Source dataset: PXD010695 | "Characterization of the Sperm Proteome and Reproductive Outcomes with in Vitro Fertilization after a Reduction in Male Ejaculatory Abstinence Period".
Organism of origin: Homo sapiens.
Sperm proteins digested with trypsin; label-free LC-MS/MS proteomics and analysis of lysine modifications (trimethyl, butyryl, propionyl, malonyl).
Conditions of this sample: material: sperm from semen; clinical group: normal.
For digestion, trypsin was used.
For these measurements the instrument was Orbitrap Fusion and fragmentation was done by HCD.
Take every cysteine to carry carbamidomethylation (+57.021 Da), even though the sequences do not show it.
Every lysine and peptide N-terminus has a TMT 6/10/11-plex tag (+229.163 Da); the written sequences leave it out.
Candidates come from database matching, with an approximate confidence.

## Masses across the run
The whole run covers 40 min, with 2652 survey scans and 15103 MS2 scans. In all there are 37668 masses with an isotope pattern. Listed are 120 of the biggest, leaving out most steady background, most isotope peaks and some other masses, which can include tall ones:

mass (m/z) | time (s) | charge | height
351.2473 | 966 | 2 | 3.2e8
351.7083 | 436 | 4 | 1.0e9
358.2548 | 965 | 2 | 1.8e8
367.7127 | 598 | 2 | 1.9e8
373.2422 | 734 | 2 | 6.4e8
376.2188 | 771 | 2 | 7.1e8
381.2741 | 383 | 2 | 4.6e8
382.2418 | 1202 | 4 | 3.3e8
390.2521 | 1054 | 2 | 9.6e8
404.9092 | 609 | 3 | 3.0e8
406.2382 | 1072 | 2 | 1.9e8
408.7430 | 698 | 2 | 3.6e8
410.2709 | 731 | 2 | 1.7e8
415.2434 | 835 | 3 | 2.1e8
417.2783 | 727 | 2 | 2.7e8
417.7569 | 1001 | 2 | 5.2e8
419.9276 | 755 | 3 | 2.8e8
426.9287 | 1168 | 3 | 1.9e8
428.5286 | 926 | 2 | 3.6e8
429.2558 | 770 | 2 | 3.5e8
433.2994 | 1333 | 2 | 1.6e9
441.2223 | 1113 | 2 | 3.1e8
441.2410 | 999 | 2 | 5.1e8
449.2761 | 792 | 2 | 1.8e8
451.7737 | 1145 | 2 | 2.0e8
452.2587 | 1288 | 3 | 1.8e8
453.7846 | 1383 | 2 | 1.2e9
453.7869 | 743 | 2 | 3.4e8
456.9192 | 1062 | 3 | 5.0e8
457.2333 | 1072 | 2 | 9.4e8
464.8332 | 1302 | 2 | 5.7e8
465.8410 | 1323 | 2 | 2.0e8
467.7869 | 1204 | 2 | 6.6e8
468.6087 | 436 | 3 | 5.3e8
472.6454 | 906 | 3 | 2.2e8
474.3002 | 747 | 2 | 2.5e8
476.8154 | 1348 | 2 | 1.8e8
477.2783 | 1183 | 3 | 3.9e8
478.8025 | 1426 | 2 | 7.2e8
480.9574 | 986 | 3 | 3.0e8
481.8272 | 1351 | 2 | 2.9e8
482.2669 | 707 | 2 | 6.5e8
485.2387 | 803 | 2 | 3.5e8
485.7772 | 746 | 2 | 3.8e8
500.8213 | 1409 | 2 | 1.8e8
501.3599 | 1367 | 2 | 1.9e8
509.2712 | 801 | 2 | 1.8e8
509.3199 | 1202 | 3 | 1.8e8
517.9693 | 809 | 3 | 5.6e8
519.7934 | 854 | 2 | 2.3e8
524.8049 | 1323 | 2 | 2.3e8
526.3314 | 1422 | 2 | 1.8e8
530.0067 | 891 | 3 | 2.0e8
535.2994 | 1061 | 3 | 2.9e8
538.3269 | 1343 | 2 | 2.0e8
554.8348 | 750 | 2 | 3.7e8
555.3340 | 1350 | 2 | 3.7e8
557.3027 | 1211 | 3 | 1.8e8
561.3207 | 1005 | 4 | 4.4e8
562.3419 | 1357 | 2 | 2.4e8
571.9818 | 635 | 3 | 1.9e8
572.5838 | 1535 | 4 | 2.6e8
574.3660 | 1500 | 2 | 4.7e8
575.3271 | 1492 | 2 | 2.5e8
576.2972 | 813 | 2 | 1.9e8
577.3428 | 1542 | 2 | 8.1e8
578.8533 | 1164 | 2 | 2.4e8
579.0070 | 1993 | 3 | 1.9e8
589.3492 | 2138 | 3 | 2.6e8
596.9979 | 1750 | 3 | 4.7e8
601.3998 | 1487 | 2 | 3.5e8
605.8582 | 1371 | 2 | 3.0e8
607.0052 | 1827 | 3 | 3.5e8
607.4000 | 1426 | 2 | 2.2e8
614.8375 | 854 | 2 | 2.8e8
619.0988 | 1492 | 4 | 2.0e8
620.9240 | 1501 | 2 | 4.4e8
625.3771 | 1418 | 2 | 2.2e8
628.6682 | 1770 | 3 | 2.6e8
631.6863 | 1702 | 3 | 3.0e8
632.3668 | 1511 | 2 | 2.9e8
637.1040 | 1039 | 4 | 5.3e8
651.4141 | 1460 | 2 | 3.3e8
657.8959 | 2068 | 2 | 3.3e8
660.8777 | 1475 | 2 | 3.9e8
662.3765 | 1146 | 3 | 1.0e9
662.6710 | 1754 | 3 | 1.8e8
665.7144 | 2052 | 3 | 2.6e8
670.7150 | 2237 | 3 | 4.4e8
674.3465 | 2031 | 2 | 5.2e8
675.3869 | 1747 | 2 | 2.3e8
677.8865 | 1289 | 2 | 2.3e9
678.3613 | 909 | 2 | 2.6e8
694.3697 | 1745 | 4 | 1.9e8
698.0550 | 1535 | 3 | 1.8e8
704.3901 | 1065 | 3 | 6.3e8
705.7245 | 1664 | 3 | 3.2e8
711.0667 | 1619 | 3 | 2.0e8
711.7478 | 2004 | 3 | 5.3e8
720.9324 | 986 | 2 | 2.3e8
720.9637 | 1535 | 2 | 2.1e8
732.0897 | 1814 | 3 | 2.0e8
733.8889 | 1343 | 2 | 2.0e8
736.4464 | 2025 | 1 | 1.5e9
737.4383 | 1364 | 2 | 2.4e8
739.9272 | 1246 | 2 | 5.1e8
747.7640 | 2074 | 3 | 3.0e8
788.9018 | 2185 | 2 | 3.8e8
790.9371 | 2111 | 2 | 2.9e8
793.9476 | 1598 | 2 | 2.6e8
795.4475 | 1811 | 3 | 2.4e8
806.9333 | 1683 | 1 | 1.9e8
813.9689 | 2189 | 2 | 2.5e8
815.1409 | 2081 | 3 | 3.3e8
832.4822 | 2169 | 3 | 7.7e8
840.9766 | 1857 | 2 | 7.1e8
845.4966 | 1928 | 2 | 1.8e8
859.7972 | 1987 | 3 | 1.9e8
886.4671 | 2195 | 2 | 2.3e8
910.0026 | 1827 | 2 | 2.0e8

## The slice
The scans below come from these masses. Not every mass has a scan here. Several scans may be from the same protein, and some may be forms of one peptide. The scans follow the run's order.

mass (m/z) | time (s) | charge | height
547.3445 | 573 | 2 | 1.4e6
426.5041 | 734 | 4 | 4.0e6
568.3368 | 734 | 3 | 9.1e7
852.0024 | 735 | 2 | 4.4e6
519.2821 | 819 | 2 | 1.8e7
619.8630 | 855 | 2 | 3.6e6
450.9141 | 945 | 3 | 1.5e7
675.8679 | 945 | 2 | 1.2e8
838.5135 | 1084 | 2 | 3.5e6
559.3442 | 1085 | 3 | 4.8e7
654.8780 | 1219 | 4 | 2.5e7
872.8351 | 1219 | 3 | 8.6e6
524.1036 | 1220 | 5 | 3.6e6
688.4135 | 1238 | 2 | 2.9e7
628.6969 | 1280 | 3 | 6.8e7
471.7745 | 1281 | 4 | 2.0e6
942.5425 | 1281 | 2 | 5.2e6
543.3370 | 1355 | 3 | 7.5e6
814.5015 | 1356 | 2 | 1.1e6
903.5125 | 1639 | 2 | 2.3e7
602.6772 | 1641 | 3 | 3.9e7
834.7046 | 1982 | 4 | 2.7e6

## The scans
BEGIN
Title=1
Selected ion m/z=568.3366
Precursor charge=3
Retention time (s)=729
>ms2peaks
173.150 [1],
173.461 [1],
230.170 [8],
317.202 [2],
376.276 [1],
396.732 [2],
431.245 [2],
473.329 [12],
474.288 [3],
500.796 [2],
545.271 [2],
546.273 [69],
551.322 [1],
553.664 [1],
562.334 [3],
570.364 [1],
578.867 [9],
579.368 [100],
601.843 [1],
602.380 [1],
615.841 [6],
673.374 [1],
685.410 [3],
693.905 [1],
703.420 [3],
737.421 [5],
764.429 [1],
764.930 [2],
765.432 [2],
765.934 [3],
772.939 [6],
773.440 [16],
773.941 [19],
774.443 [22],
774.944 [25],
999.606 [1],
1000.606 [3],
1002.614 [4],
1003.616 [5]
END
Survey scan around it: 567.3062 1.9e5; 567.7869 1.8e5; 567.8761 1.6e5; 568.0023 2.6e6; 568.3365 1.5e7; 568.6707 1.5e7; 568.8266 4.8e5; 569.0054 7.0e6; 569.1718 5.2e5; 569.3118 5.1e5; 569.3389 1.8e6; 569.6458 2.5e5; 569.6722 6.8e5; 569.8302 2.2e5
Interpreted peaks:
230.17,intact tag
317.20,b(1)
376.28,y(1)
431.25,b(2)
473.33,y(2)
500.80,b(5)++
546.27,b(3)
551.32,b(6)++
562.33,p-H2O+++
570.36,y(6)-H2O++
579.37,y(6)++
615.84,b(7)++
685.41,y(4)-H2O
693.91,y(8)++
703.42,y(4)
Ranking:
1. SNDPKTEPK	very high, 99%
Protein: Late cornified envelope-like proline-rich protein 1 (LELP1, Q5T871)

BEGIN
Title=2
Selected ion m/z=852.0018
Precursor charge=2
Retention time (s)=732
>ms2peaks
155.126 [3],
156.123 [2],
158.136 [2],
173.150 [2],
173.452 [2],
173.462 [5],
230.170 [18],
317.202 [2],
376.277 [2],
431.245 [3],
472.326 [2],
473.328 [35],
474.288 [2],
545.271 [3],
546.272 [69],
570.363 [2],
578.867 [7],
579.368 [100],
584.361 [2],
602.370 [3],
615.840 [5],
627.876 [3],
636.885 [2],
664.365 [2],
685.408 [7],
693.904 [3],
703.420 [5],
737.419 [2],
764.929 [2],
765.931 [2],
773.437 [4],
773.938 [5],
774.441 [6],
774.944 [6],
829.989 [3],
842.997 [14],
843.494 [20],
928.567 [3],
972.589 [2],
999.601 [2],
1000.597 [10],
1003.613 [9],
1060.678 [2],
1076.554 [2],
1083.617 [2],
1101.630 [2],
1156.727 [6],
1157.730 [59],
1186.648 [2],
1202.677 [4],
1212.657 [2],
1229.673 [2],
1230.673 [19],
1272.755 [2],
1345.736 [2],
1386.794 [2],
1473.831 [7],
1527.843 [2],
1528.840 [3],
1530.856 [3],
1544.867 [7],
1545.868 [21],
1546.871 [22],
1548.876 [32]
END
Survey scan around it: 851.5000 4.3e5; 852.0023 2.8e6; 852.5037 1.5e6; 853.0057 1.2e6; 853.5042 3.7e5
Same neutral mass as scan 1, at another charge and at about the same time. Shared peaks include that scan's b(2), b(3), b(7)++, y(1), y(2), y(4), y(6)++ and y(8)++.
Interpreted peaks:
230.17,intact tag
317.20,b(1)
376.28,y(1)
431.25,b(2)
473.33,y(2)
546.27,b(3)
570.36,y(6)-H2O++
579.37,y(6)++
584.36,y(3)-H2O
602.37,y(3)
615.84,b(7)++
627.88,y(7)-H2O++
636.89,y(7)++
664.37,b(8)++
685.41,y(4)-H2O
693.90,y(8)++
703.42,y(4)
843.00,p-H2O++
843.49,p-NH3++
1060.68,y(5)
1083.62,b(6)-H2O
1101.63,b(6)
1157.73,y(6)
1202.68,a(7)
1212.66,b(7)-H2O
1230.67,b(7)
1272.76,y(7)
1386.79,y(8)
Ranking:
1. SNDPKTEPK	very high, 99%
Protein: Late cornified envelope-like proline-rich protein 1 (LELP1, Q5T871)

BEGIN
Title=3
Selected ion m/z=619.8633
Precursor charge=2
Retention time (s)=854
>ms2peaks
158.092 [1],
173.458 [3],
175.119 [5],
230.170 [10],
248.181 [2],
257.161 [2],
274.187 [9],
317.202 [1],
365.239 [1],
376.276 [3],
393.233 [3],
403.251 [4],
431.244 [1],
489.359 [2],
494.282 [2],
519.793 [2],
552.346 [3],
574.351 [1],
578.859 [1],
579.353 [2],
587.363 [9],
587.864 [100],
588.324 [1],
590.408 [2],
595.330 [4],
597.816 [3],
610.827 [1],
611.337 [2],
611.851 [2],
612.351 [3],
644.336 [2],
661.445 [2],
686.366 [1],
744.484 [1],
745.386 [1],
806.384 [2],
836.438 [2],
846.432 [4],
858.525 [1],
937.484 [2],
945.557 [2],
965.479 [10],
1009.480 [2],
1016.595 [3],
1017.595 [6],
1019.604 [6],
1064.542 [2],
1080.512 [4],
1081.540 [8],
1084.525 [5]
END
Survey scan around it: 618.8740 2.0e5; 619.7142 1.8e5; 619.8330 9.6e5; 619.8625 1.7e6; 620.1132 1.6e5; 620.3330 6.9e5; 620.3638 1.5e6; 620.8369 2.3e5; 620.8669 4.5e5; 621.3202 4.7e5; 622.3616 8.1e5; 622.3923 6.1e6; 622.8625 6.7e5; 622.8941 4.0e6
Interpreted peaks:
230.17,intact tag
317.20,b(1)
376.28,y(1)
403.25,a(2)
431.24,b(2)
489.36,y(2)
587.86,p-CH4SO++
590.41,y(3)
661.45,y(4)
686.37,b(5)-CH4SO
744.48,y(5)-CH4SO
858.53,y(6)-CH4SO
Ranking:
1. SNM[Oxidation]ATLK	high, 90%
Protein: Isoform 3 of L-lactate dehydrogenase A chain (LDHA, P00338-3)
Probably co-isolated: YTTPSGEVR/2 at m/z 619.83, with y(1) 175.12, y(2) 274.19, b(2) 494.28, b(3) 595.33, y(6) 644.34, y(7) 745.39, b(6) 836.44, y(8) 846.43, b(7) 965.48, b(8) 1064.54

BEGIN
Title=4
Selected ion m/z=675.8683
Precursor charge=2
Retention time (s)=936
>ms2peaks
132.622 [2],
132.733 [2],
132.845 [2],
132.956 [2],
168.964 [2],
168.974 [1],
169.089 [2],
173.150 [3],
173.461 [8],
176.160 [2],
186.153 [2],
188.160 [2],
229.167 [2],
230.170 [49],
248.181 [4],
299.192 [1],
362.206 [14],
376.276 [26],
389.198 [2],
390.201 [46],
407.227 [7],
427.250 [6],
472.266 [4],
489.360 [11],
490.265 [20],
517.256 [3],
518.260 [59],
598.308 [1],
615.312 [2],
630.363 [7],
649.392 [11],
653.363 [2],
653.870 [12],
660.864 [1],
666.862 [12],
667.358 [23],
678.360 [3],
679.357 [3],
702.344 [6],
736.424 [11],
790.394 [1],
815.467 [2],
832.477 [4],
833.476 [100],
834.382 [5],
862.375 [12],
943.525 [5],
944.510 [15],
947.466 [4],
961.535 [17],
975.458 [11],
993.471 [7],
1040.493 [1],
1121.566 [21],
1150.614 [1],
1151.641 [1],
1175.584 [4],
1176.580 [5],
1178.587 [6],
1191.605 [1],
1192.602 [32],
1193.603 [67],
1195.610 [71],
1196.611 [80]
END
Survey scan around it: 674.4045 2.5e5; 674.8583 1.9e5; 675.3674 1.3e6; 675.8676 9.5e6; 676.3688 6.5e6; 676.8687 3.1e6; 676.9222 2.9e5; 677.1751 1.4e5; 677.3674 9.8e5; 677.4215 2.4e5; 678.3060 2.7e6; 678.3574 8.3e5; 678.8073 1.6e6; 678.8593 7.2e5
Interpreted peaks:
230.17,intact tag
362.21,a(1)
376.28,y(1)
390.20,b(1)
472.27,y(6)-H2O++
489.36,y(2)
490.27,a(2)
518.26,b(2)
615.31,b(3)
649.39,y(3)
666.86,p-H2O++
667.36,p-NH3++
702.34,b(4)
736.42,y(4)
815.47,y(5)-H2O
833.48,y(5)
834.38,a(5)
862.38,b(5)
943.53,y(6)-H2O
944.51,y(6)-NH3
947.47,a(6)
961.54,y(6)
975.46,b(6)
Ranking:
1. CQPSCLK	very high, 99%
Protein: Late cornified envelope-like proline-rich protein 1 (LELP1, Q5T871)

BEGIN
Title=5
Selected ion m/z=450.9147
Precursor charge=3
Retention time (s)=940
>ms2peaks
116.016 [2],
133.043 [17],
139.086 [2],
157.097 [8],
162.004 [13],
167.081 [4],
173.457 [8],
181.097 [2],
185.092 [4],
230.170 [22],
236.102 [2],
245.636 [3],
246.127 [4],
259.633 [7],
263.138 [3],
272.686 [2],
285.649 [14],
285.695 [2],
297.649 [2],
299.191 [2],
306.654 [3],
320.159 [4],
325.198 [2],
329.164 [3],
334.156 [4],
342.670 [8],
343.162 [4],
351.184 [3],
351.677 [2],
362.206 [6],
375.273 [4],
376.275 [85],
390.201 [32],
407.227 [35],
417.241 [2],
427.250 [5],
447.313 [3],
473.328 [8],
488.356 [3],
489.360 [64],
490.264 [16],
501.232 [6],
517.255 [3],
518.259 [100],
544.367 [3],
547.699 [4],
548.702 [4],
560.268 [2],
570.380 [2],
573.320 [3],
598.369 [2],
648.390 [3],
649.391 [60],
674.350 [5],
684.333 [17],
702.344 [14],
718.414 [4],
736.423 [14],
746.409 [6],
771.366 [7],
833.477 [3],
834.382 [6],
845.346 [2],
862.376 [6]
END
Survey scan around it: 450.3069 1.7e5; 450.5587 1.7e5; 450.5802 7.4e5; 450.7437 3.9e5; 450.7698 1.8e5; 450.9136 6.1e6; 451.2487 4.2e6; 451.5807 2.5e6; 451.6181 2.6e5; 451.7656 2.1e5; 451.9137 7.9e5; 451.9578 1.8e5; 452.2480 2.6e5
Same neutral mass as scan 4, in a different charge state and at about the same time. Shared peaks include scan 4's b(2), b(4), b(5), y(1), y(2), y(3), y(4) and y(5).
Interpreted peaks:
133.04,imm. C(cam)
157.10,internal-PS-CO
167.08,internal-PS-H2O
185.09,internal-PS
230.17,intact tag
325.20,y(3)++
362.21,a(1)
376.28,y(1)
390.20,b(1)
417.24,y(5)++
489.36,y(2)
490.26,a(2)
501.23,b(2)-NH3
518.26,b(2)
649.39,y(3)
674.35,a(4)
684.33,b(4)-H2O
702.34,b(4)
718.41,y(4)-H2O
736.42,y(4)
833.48,y(5)
834.38,a(5)
845.35,b(5)-NH3
862.38,b(5)
Ranking:
1. CQPSCLK	very high, 99%
Protein: Late cornified envelope-like proline-rich protein 1 (LELP1, Q5T871)

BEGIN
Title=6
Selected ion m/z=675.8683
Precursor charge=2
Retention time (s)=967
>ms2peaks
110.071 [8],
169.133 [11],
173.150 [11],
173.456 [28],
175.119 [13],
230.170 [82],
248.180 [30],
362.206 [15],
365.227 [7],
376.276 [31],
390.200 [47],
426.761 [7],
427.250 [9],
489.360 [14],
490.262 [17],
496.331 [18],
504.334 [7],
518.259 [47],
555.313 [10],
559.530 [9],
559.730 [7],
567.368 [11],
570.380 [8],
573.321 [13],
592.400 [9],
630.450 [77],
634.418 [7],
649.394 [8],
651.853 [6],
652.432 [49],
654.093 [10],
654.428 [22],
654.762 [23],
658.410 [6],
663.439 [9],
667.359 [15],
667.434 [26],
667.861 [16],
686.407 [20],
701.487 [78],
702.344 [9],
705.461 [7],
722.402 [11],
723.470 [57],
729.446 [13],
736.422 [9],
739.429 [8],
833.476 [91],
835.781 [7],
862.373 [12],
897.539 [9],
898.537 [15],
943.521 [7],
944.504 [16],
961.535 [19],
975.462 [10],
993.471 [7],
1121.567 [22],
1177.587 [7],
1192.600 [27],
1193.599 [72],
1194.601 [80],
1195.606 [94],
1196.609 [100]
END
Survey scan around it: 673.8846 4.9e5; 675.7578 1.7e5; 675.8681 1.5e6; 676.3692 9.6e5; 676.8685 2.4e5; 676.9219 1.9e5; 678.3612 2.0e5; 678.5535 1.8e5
The same precursor as scan 4. Shared peaks include that scan's b(5), b(6), y(1), y(2), y(3), y(4), y(5) and y(6).
Interpreted peaks:
230.17,intact tag
362.21,a(1)
376.28,y(1)
390.20,b(1)
489.36,y(2)
490.26,a(2)
518.26,b(2)
649.39,y(3)
667.36,p-NH3++
667.86,p-NH3++ isotope
702.34,b(4)
736.42,y(4)
833.48,y(5)
862.37,b(5)
943.52,y(6)-H2O
944.50,y(6)-NH3
961.54,y(6)
975.46,b(6)
Ranking:
1. CQPSCLK	very high, 99%
Protein: Late cornified envelope-like proline-rich protein 1 (LELP1, Q5T871)

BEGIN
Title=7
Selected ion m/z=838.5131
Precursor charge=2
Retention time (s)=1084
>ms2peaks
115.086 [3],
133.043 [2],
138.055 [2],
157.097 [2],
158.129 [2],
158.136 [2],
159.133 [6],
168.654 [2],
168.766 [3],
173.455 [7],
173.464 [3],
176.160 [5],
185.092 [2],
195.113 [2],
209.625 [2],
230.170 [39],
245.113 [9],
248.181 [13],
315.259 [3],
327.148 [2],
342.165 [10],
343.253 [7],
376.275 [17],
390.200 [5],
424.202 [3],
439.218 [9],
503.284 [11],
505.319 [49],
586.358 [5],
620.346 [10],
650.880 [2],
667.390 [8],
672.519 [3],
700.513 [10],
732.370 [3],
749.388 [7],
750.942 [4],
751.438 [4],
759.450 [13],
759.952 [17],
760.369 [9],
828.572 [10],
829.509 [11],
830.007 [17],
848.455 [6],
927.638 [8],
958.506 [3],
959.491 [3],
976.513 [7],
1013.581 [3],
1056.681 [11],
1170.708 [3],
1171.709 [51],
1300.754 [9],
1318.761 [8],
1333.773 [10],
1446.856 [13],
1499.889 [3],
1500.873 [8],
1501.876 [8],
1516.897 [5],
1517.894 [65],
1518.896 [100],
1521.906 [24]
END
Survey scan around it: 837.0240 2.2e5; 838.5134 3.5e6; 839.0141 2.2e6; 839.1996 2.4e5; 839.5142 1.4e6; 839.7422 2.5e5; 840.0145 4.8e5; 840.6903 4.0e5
Interpreted peaks:
230.17,intact tag
315.26,a(1)
343.25,b(1)
376.28,y(1)
505.32,y(2)
586.36,b(6)++
620.35,y(3)
650.88,b(7)++
667.39,y(7)++
672.52,a(2)
700.51,b(2)
749.39,y(4)
828.57,b(3)
829.51,p-H2O++
830.01,p-NH3++
848.46,y(5)
927.64,b(4)
958.51,y(6)-H2O
959.49,y(6)-NH3
976.51,y(6)
1056.68,b(5)
1171.71,b(6)
1300.75,b(7)
1333.77,y(7)
Ranking:
1. LKQVEDEK	very high, 99%
Protein: Myosin-9 (MYH9, P35579)

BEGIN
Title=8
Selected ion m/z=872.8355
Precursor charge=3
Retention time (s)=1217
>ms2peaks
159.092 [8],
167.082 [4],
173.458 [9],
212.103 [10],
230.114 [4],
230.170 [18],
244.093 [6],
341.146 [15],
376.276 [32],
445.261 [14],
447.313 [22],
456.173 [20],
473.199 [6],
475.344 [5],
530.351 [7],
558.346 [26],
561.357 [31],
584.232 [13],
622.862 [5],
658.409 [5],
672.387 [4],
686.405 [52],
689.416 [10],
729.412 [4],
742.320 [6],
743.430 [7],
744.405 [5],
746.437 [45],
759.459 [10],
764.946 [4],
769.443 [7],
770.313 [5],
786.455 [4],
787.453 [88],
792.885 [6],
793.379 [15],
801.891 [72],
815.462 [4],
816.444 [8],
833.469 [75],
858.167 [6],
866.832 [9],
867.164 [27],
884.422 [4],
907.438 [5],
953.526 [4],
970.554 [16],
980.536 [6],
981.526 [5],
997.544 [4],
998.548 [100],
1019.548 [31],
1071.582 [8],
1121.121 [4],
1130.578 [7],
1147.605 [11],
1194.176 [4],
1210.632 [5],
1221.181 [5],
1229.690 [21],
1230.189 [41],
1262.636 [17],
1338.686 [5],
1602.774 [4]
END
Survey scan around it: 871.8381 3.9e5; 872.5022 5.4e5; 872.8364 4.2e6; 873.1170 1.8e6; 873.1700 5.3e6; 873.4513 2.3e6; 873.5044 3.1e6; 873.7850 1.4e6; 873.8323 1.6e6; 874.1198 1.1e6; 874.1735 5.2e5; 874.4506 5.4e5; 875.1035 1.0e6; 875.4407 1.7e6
Interpreted peaks:
230.17,intact tag
376.28,y(1)
475.34,y(2)
622.86,y(9)++
744.41,y(11)++
764.95,b(9)++
866.83,p-H2O+++
867.16,p-NH3+++
998.55,b(14)-NH3++
1071.58,b(15)++
1121.12,b(16)++
Ranking:
1. AKQTLENERGELANEVK	high, 90%
Protein: Myosin-9 (MYH9, P35579)

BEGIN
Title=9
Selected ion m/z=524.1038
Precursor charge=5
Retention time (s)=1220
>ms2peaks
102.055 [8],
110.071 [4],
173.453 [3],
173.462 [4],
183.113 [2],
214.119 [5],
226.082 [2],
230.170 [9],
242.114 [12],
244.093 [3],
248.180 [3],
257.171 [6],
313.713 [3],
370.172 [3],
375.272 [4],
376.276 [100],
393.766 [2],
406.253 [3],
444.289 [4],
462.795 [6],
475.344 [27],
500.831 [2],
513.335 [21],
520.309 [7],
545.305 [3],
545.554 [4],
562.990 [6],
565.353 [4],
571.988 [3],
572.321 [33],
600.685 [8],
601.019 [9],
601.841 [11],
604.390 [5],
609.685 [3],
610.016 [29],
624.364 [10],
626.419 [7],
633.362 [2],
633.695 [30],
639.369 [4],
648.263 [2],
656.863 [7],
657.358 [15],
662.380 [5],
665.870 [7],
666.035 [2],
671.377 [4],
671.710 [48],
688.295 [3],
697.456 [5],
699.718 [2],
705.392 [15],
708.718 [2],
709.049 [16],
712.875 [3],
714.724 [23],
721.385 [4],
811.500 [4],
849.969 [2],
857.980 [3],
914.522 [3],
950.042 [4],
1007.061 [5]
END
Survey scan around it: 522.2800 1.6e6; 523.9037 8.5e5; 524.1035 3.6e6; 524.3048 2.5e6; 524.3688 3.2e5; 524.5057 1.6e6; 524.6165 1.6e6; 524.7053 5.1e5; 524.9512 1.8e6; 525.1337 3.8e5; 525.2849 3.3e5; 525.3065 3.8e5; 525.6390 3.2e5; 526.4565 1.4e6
Interpreted peaks:
102.06,imm. E
226.08,internal-EN-H2O
230.17,intact tag
244.09,internal-EN
376.28,y(1)
393.77,b(3)++
444.29,b(4)++
475.34,y(2)
500.83,b(5)++
565.35,b(6)++
572.32,b(11)+++
604.39,y(3)
610.02,b(12)+++
633.70,b(13)+++
671.71,b(14)+++
714.72,b(15)+++
857.98,b(11)++
914.52,b(12)++
950.04,b(13)++
1007.06,b(14)++
Ranking:
1. AKQTLENERGELANEVK	very high, 99%
Protein: Myosin-9 (MYH9, P35579)

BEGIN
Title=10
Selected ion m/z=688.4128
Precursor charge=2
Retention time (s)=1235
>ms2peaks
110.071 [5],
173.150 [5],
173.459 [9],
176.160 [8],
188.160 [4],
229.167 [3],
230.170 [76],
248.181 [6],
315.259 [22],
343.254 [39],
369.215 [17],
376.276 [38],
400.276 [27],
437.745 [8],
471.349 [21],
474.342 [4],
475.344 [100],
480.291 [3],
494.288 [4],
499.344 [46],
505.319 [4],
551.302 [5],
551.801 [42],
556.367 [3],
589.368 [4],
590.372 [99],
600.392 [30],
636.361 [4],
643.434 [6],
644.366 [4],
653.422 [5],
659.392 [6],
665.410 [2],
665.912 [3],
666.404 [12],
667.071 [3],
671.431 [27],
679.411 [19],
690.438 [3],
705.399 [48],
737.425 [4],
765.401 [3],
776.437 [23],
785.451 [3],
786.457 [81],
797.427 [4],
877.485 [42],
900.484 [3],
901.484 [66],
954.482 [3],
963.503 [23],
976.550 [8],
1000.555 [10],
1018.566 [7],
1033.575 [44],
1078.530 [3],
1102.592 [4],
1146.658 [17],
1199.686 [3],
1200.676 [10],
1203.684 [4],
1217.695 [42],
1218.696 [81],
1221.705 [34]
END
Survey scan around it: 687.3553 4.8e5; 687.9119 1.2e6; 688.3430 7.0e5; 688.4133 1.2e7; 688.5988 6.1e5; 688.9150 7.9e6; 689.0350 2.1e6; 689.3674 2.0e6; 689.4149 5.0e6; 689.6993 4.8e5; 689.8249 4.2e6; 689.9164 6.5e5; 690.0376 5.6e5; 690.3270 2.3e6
Interpreted peaks:
230.17,intact tag
315.26,a(1)
343.25,b(1)
376.28,y(1)
400.28,b(2)
471.35,a(3)
475.34,y(2)
499.34,b(3)
590.37,y(3)
600.39,b(4)
643.43,a(5)
653.42,b(5)-H2O
671.43,b(5)
679.41,p-H2O++
705.40,y(4)
776.44,y(5)
786.46,b(6)
877.49,y(6)
901.48,b(7)
976.55,y(7)
1000.56,b(8)
1033.58,y(8)
Ranking:
1. LGVTAN[Deamidated]DVK	very high, 99%
Protein: Malate dehydrogenase, cytoplasmic (MDH1, P40925)

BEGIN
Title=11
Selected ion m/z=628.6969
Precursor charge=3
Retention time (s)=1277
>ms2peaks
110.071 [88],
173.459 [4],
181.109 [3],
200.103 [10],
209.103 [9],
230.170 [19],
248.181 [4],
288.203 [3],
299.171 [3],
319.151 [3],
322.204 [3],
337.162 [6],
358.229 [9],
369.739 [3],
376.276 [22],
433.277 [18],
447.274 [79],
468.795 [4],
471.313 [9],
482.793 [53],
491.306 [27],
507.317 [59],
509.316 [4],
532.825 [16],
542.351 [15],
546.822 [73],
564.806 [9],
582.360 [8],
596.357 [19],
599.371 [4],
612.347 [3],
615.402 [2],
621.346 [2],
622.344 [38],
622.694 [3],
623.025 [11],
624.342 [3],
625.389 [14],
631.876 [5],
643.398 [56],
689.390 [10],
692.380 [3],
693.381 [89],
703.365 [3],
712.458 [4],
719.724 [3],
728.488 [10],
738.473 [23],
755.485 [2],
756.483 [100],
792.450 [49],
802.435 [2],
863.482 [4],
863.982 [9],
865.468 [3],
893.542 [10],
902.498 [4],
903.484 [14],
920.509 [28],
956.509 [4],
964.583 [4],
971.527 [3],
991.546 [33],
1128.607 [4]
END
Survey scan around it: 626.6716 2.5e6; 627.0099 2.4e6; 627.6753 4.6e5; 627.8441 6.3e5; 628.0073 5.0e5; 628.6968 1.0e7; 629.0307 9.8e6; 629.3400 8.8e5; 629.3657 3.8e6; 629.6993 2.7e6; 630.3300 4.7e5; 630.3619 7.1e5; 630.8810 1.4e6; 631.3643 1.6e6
Interpreted peaks:
110.07,imm. H
181.11,internal-HA-CO
200.10,internal-AQ
209.10,internal-HA
230.17,intact tag
299.17,internal-AQV
337.16,internal-HAQ
358.23,b(1)
376.28,y(1)
447.27,b(6)++
471.31,b(2)
482.79,b(7)++
507.32,y(2)
542.35,b(3)
546.82,b(8)++
564.81,y(8)++
596.36,b(9)++
612.35,y(9)-H2O++
615.40,a(4)
621.35,y(9)++
622.34,y(3)
622.69,p-H2O+++
623.03,p-NH3+++
625.39,b(4)-H2O
631.88,b(10)++
643.40,b(4)
689.39,b(11)++
693.38,y(4)
728.49,a(5)
738.47,b(5)-H2O
756.48,b(5)
792.45,y(5)
893.54,b(6)
902.50,y(6)-H2O
903.48,y(6)-NH3
920.51,y(6)
964.58,b(7)
991.55,y(7)
1128.61,y(8)
Ranking:
1. QIATLHAQVADMK	very high, 99%
Protein: Myosin-9 (MYH9, P35579)

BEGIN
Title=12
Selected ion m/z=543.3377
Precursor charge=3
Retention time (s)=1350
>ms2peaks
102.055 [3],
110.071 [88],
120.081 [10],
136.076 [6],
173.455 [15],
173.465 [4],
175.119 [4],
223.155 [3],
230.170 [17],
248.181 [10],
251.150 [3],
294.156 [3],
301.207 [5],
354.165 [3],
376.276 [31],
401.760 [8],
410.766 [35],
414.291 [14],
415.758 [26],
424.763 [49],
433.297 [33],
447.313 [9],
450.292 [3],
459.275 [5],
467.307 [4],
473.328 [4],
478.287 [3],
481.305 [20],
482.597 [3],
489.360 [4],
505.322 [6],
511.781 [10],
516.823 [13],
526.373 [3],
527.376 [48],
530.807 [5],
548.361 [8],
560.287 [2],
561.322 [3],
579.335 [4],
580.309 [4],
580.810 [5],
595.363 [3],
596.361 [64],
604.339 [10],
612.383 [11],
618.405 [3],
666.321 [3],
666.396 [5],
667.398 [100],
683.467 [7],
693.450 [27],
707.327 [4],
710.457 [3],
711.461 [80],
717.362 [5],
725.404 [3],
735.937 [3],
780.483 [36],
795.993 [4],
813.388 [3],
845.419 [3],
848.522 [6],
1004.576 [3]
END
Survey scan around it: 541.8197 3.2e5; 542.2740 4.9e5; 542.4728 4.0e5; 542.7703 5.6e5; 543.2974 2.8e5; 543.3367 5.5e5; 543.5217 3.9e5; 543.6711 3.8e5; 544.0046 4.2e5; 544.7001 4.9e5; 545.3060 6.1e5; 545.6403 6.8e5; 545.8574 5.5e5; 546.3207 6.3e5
Interpreted peaks:
110.07,imm. H
136.08,imm. Y
223.16,internal-HL-CO
230.17,intact tag
251.15,internal-HL
301.21,b(1)
376.28,y(1)
414.29,b(2)
415.76,b(6)-H2O++
424.76,b(6)++
433.30,y(2)
459.28,y(6)++
481.31,b(7)++
516.82,b(8)++
527.38,b(3)
579.34,y(3)-NH3
596.36,y(3)
667.40,y(4)
683.47,a(5)
693.45,b(5)-H2O
711.46,b(5)
780.48,y(5)
848.52,b(6)
1004.58,y(7)
Ranking:
1. AIIPSHLAYGK	very high, 99%
Protein: Peptidyl-prolyl cis-trans isomerase FKBP11 (FKBP11, Q9NYL4)

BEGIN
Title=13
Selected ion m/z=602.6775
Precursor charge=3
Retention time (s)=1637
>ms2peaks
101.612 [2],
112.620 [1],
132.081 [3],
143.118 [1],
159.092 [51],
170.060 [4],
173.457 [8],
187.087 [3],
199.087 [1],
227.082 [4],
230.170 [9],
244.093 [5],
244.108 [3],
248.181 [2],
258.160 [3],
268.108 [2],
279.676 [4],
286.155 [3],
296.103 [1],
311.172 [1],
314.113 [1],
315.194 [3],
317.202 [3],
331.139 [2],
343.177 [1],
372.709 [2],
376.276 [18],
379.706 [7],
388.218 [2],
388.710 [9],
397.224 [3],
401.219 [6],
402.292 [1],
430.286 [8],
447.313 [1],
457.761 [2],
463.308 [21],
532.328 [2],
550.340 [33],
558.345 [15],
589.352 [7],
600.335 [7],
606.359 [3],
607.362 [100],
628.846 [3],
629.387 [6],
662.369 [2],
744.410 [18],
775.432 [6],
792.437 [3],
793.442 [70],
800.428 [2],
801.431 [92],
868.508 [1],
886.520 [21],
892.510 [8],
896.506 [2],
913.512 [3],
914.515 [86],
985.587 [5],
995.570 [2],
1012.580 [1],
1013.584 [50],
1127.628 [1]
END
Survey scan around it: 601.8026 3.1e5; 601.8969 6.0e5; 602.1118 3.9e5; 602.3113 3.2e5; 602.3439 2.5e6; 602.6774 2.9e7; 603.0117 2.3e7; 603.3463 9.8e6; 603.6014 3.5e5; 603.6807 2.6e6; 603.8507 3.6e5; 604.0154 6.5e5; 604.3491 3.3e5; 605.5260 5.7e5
Interpreted peaks:
159.09,imm. W
230.17,intact tag
244.09,internal-ADG
244.11,internal-WG
258.16,internal-VW-CO
286.16,internal-VW
317.20,b(1)
331.14,internal-WGS
343.18,internal-VWG
376.28,y(1)
388.22,y(5)-H2O++
388.71,y(5)-NH3++
397.22,y(5)++
402.29,a(2)
430.29,b(2)
463.31,y(2)
532.33,y(3)-H2O
550.34,y(3)
558.35,b(3)
589.35,y(4)-H2O
607.36,y(4)
629.39,b(4)
744.41,b(5)
775.43,y(5)-H2O
793.44,y(5)
801.43,b(6)
886.52,a(7)
892.51,y(6)
896.51,b(7)-H2O
914.52,b(7)
985.59,a(8)
995.57,b(8)-H2O
1013.58,b(8)
Ranking:
1. SIQADGLVWGSSK	very high, 99%
Protein: Elongation factor 1-beta (EEF1B2, P24534)

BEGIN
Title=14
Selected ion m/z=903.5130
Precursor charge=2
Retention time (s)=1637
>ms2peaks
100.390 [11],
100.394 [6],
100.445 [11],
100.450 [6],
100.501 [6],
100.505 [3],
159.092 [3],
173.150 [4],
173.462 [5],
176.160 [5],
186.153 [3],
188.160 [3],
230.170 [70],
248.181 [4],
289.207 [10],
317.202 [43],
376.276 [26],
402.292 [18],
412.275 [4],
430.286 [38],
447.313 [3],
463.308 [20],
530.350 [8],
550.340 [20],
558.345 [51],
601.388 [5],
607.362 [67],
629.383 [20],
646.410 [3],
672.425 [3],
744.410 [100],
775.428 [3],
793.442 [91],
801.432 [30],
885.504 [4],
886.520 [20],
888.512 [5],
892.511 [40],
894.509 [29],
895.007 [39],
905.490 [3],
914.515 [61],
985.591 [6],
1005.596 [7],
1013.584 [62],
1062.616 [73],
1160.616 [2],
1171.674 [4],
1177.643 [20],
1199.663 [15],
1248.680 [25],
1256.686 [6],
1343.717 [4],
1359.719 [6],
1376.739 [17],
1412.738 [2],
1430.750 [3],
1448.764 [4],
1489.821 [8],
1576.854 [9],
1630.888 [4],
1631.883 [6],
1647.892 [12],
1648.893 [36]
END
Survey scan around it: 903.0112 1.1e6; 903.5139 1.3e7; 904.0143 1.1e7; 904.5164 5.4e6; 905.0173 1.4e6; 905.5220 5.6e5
The same neutral mass as scan 13, in a different charge state and at about the same time. The peaks in common include scan 13's b(7), b(8), y(1), y(2), y(3), y(4), y(5) and y(6).
Interpreted peaks:
159.09,imm. W
230.17,intact tag
289.21,a(1)
317.20,b(1)
376.28,y(1)
402.29,a(2)
412.28,b(2)-H2O
430.29,b(2)
463.31,y(2)
530.35,a(3)
550.34,y(3)
558.35,b(3)
601.39,a(4)
607.36,y(4)
629.38,b(4)
744.41,b(5)
775.43,y(5)-H2O
793.44,y(5)
801.43,b(6)
886.52,a(7)
892.51,y(6)
894.51,p-H2O++
895.01,p-NH3++
914.52,b(7)
985.59,a(8)
1005.60,y(7)
1013.58,b(8)
1062.62,y(8)
1160.62,y(9)-NH3
1171.67,a(9)
1177.64,y(9)
1199.66,b(9)
1248.68,y(10)
1256.69,b(10)
1343.72,b(11)
1359.72,y(11)-NH3
1376.74,y(11)
1412.74,b(12)-H2O
1430.75,b(12)
1489.82,y(12)
Ranking:
1. SIQADGLVWGSSK	very high, 99%
Protein: Elongation factor 1-beta (EEF1B2, P24534)

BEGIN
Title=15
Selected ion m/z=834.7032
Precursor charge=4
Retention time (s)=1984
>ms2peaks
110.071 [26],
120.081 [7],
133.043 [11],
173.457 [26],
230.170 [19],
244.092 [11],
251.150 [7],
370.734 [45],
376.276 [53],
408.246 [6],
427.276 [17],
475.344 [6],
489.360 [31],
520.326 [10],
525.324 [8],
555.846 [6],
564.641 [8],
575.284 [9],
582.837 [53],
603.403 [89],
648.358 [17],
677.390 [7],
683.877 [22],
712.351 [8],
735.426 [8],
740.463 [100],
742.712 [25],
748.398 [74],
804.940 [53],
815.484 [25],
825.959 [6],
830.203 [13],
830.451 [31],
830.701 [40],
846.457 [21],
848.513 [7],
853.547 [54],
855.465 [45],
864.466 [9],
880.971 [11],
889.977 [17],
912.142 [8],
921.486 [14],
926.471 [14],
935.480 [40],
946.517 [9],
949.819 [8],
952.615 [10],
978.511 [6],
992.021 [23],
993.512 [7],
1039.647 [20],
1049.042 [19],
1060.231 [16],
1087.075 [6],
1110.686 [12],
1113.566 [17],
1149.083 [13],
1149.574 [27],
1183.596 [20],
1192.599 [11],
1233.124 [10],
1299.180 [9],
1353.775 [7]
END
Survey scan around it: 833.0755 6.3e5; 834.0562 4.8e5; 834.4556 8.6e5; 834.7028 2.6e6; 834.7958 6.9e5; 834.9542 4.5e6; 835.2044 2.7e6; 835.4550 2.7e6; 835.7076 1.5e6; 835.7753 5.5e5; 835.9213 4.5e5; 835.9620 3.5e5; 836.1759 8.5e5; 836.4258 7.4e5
Interpreted peaks:
110.07,imm. H
120.08,imm. F
133.04,imm. C(cam)
230.17,intact tag
244.09,internal-NE
251.15,internal-LH
370.73,y(4)++
376.28,y(1)
427.28,y(5)++
489.36,y(2)
520.33,y(7)++
525.32,b(5)++
555.85,y(8)++
582.84,b(6)++
603.40,y(3)
648.36,b(7)++
677.39,y(10)++
683.88,b(8)++
740.46,y(4)
748.40,b(9)++
804.94,b(10)++
830.20,p-H2O++++
830.45,p-NH3++++
830.70,p-NH3++++ isotope
846.46,b(11)-H2O++
853.55,y(5)
855.47,b(11)++
864.47,y(13)++
926.47,b(12)-H2O++
935.48,b(12)++
949.82,b(21)+++
952.62,y(6)
992.02,b(13)++
1039.65,y(7)
1049.04,b(14)++
1110.69,y(8)
1113.57,b(15)++
1149.08,b(16)++
1183.60,b(17)-H2O++
1192.60,b(17)++
1233.12,b(18)-H2O++
1353.78,y(10)
Ranking:
1. FSKVEDMAELTCLNEASVLHNLK	very high, 99%
Protein: Myosin-9 (MYH9, P35579) (or a close relative)

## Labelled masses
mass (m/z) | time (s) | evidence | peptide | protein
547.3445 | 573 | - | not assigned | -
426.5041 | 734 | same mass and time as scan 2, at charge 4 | SNDPKTEPK | LELP1
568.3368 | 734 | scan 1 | SNDPKTEPK | LELP1
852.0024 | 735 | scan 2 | SNDPKTEPK | LELP1
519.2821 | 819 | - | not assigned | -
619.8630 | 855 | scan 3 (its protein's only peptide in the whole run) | SNM[Oxidation]ATLK | LDHA (rests on one peptide)
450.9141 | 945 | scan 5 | CQPSCLK | LELP1
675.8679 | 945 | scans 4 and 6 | CQPSCLK | LELP1
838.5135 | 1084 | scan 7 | LKQVEDEK | MYH9
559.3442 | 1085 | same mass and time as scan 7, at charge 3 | LKQVEDEK | MYH9
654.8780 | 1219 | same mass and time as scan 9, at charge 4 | AKQTLENERGELANEVK | MYH9
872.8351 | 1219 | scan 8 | AKQTLENERGELANEVK | MYH9
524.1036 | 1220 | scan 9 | AKQTLENERGELANEVK | MYH9
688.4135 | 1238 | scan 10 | LGVTAN[Deamidated]DVK | MDH1
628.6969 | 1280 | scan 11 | QIATLHAQVADMK | MYH9
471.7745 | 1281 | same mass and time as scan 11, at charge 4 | QIATLHAQVADMK | MYH9
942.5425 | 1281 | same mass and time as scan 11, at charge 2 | QIATLHAQVADMK | MYH9
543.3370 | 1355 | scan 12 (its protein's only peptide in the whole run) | AIIPSHLAYGK | FKBP11 (rests on one peptide)
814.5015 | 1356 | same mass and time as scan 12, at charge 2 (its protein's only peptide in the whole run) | AIIPSHLAYGK | FKBP11 (rests on one peptide)
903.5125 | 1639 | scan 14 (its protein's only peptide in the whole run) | SIQADGLVWGSSK | EEF1B2 (rests on one peptide)
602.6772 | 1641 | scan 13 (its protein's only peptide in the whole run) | SIQADGLVWGSSK | EEF1B2 (rests on one peptide)
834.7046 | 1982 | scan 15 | FSKVEDMAELTCLNEASVLHNLK | MYH9 (or a close relative)

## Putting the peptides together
- Scans 1, 2, 4, 5 and 6: 2 peptides of Late cornified envelope-like proline-rich protein 1 (LELP1, Q5T871). These scans cover residues 9-17 and 31-37 of its 98 residues.
- Scans 7, 8, 9, 11 and 15: 4 peptides of Myosin-9 (MYH9, P35579). These scans cover residues 80-102, 1218-1234, 1331-1338 and 1358-1370 of its 1960 residues. 1 of the peptides could also come from a close relative.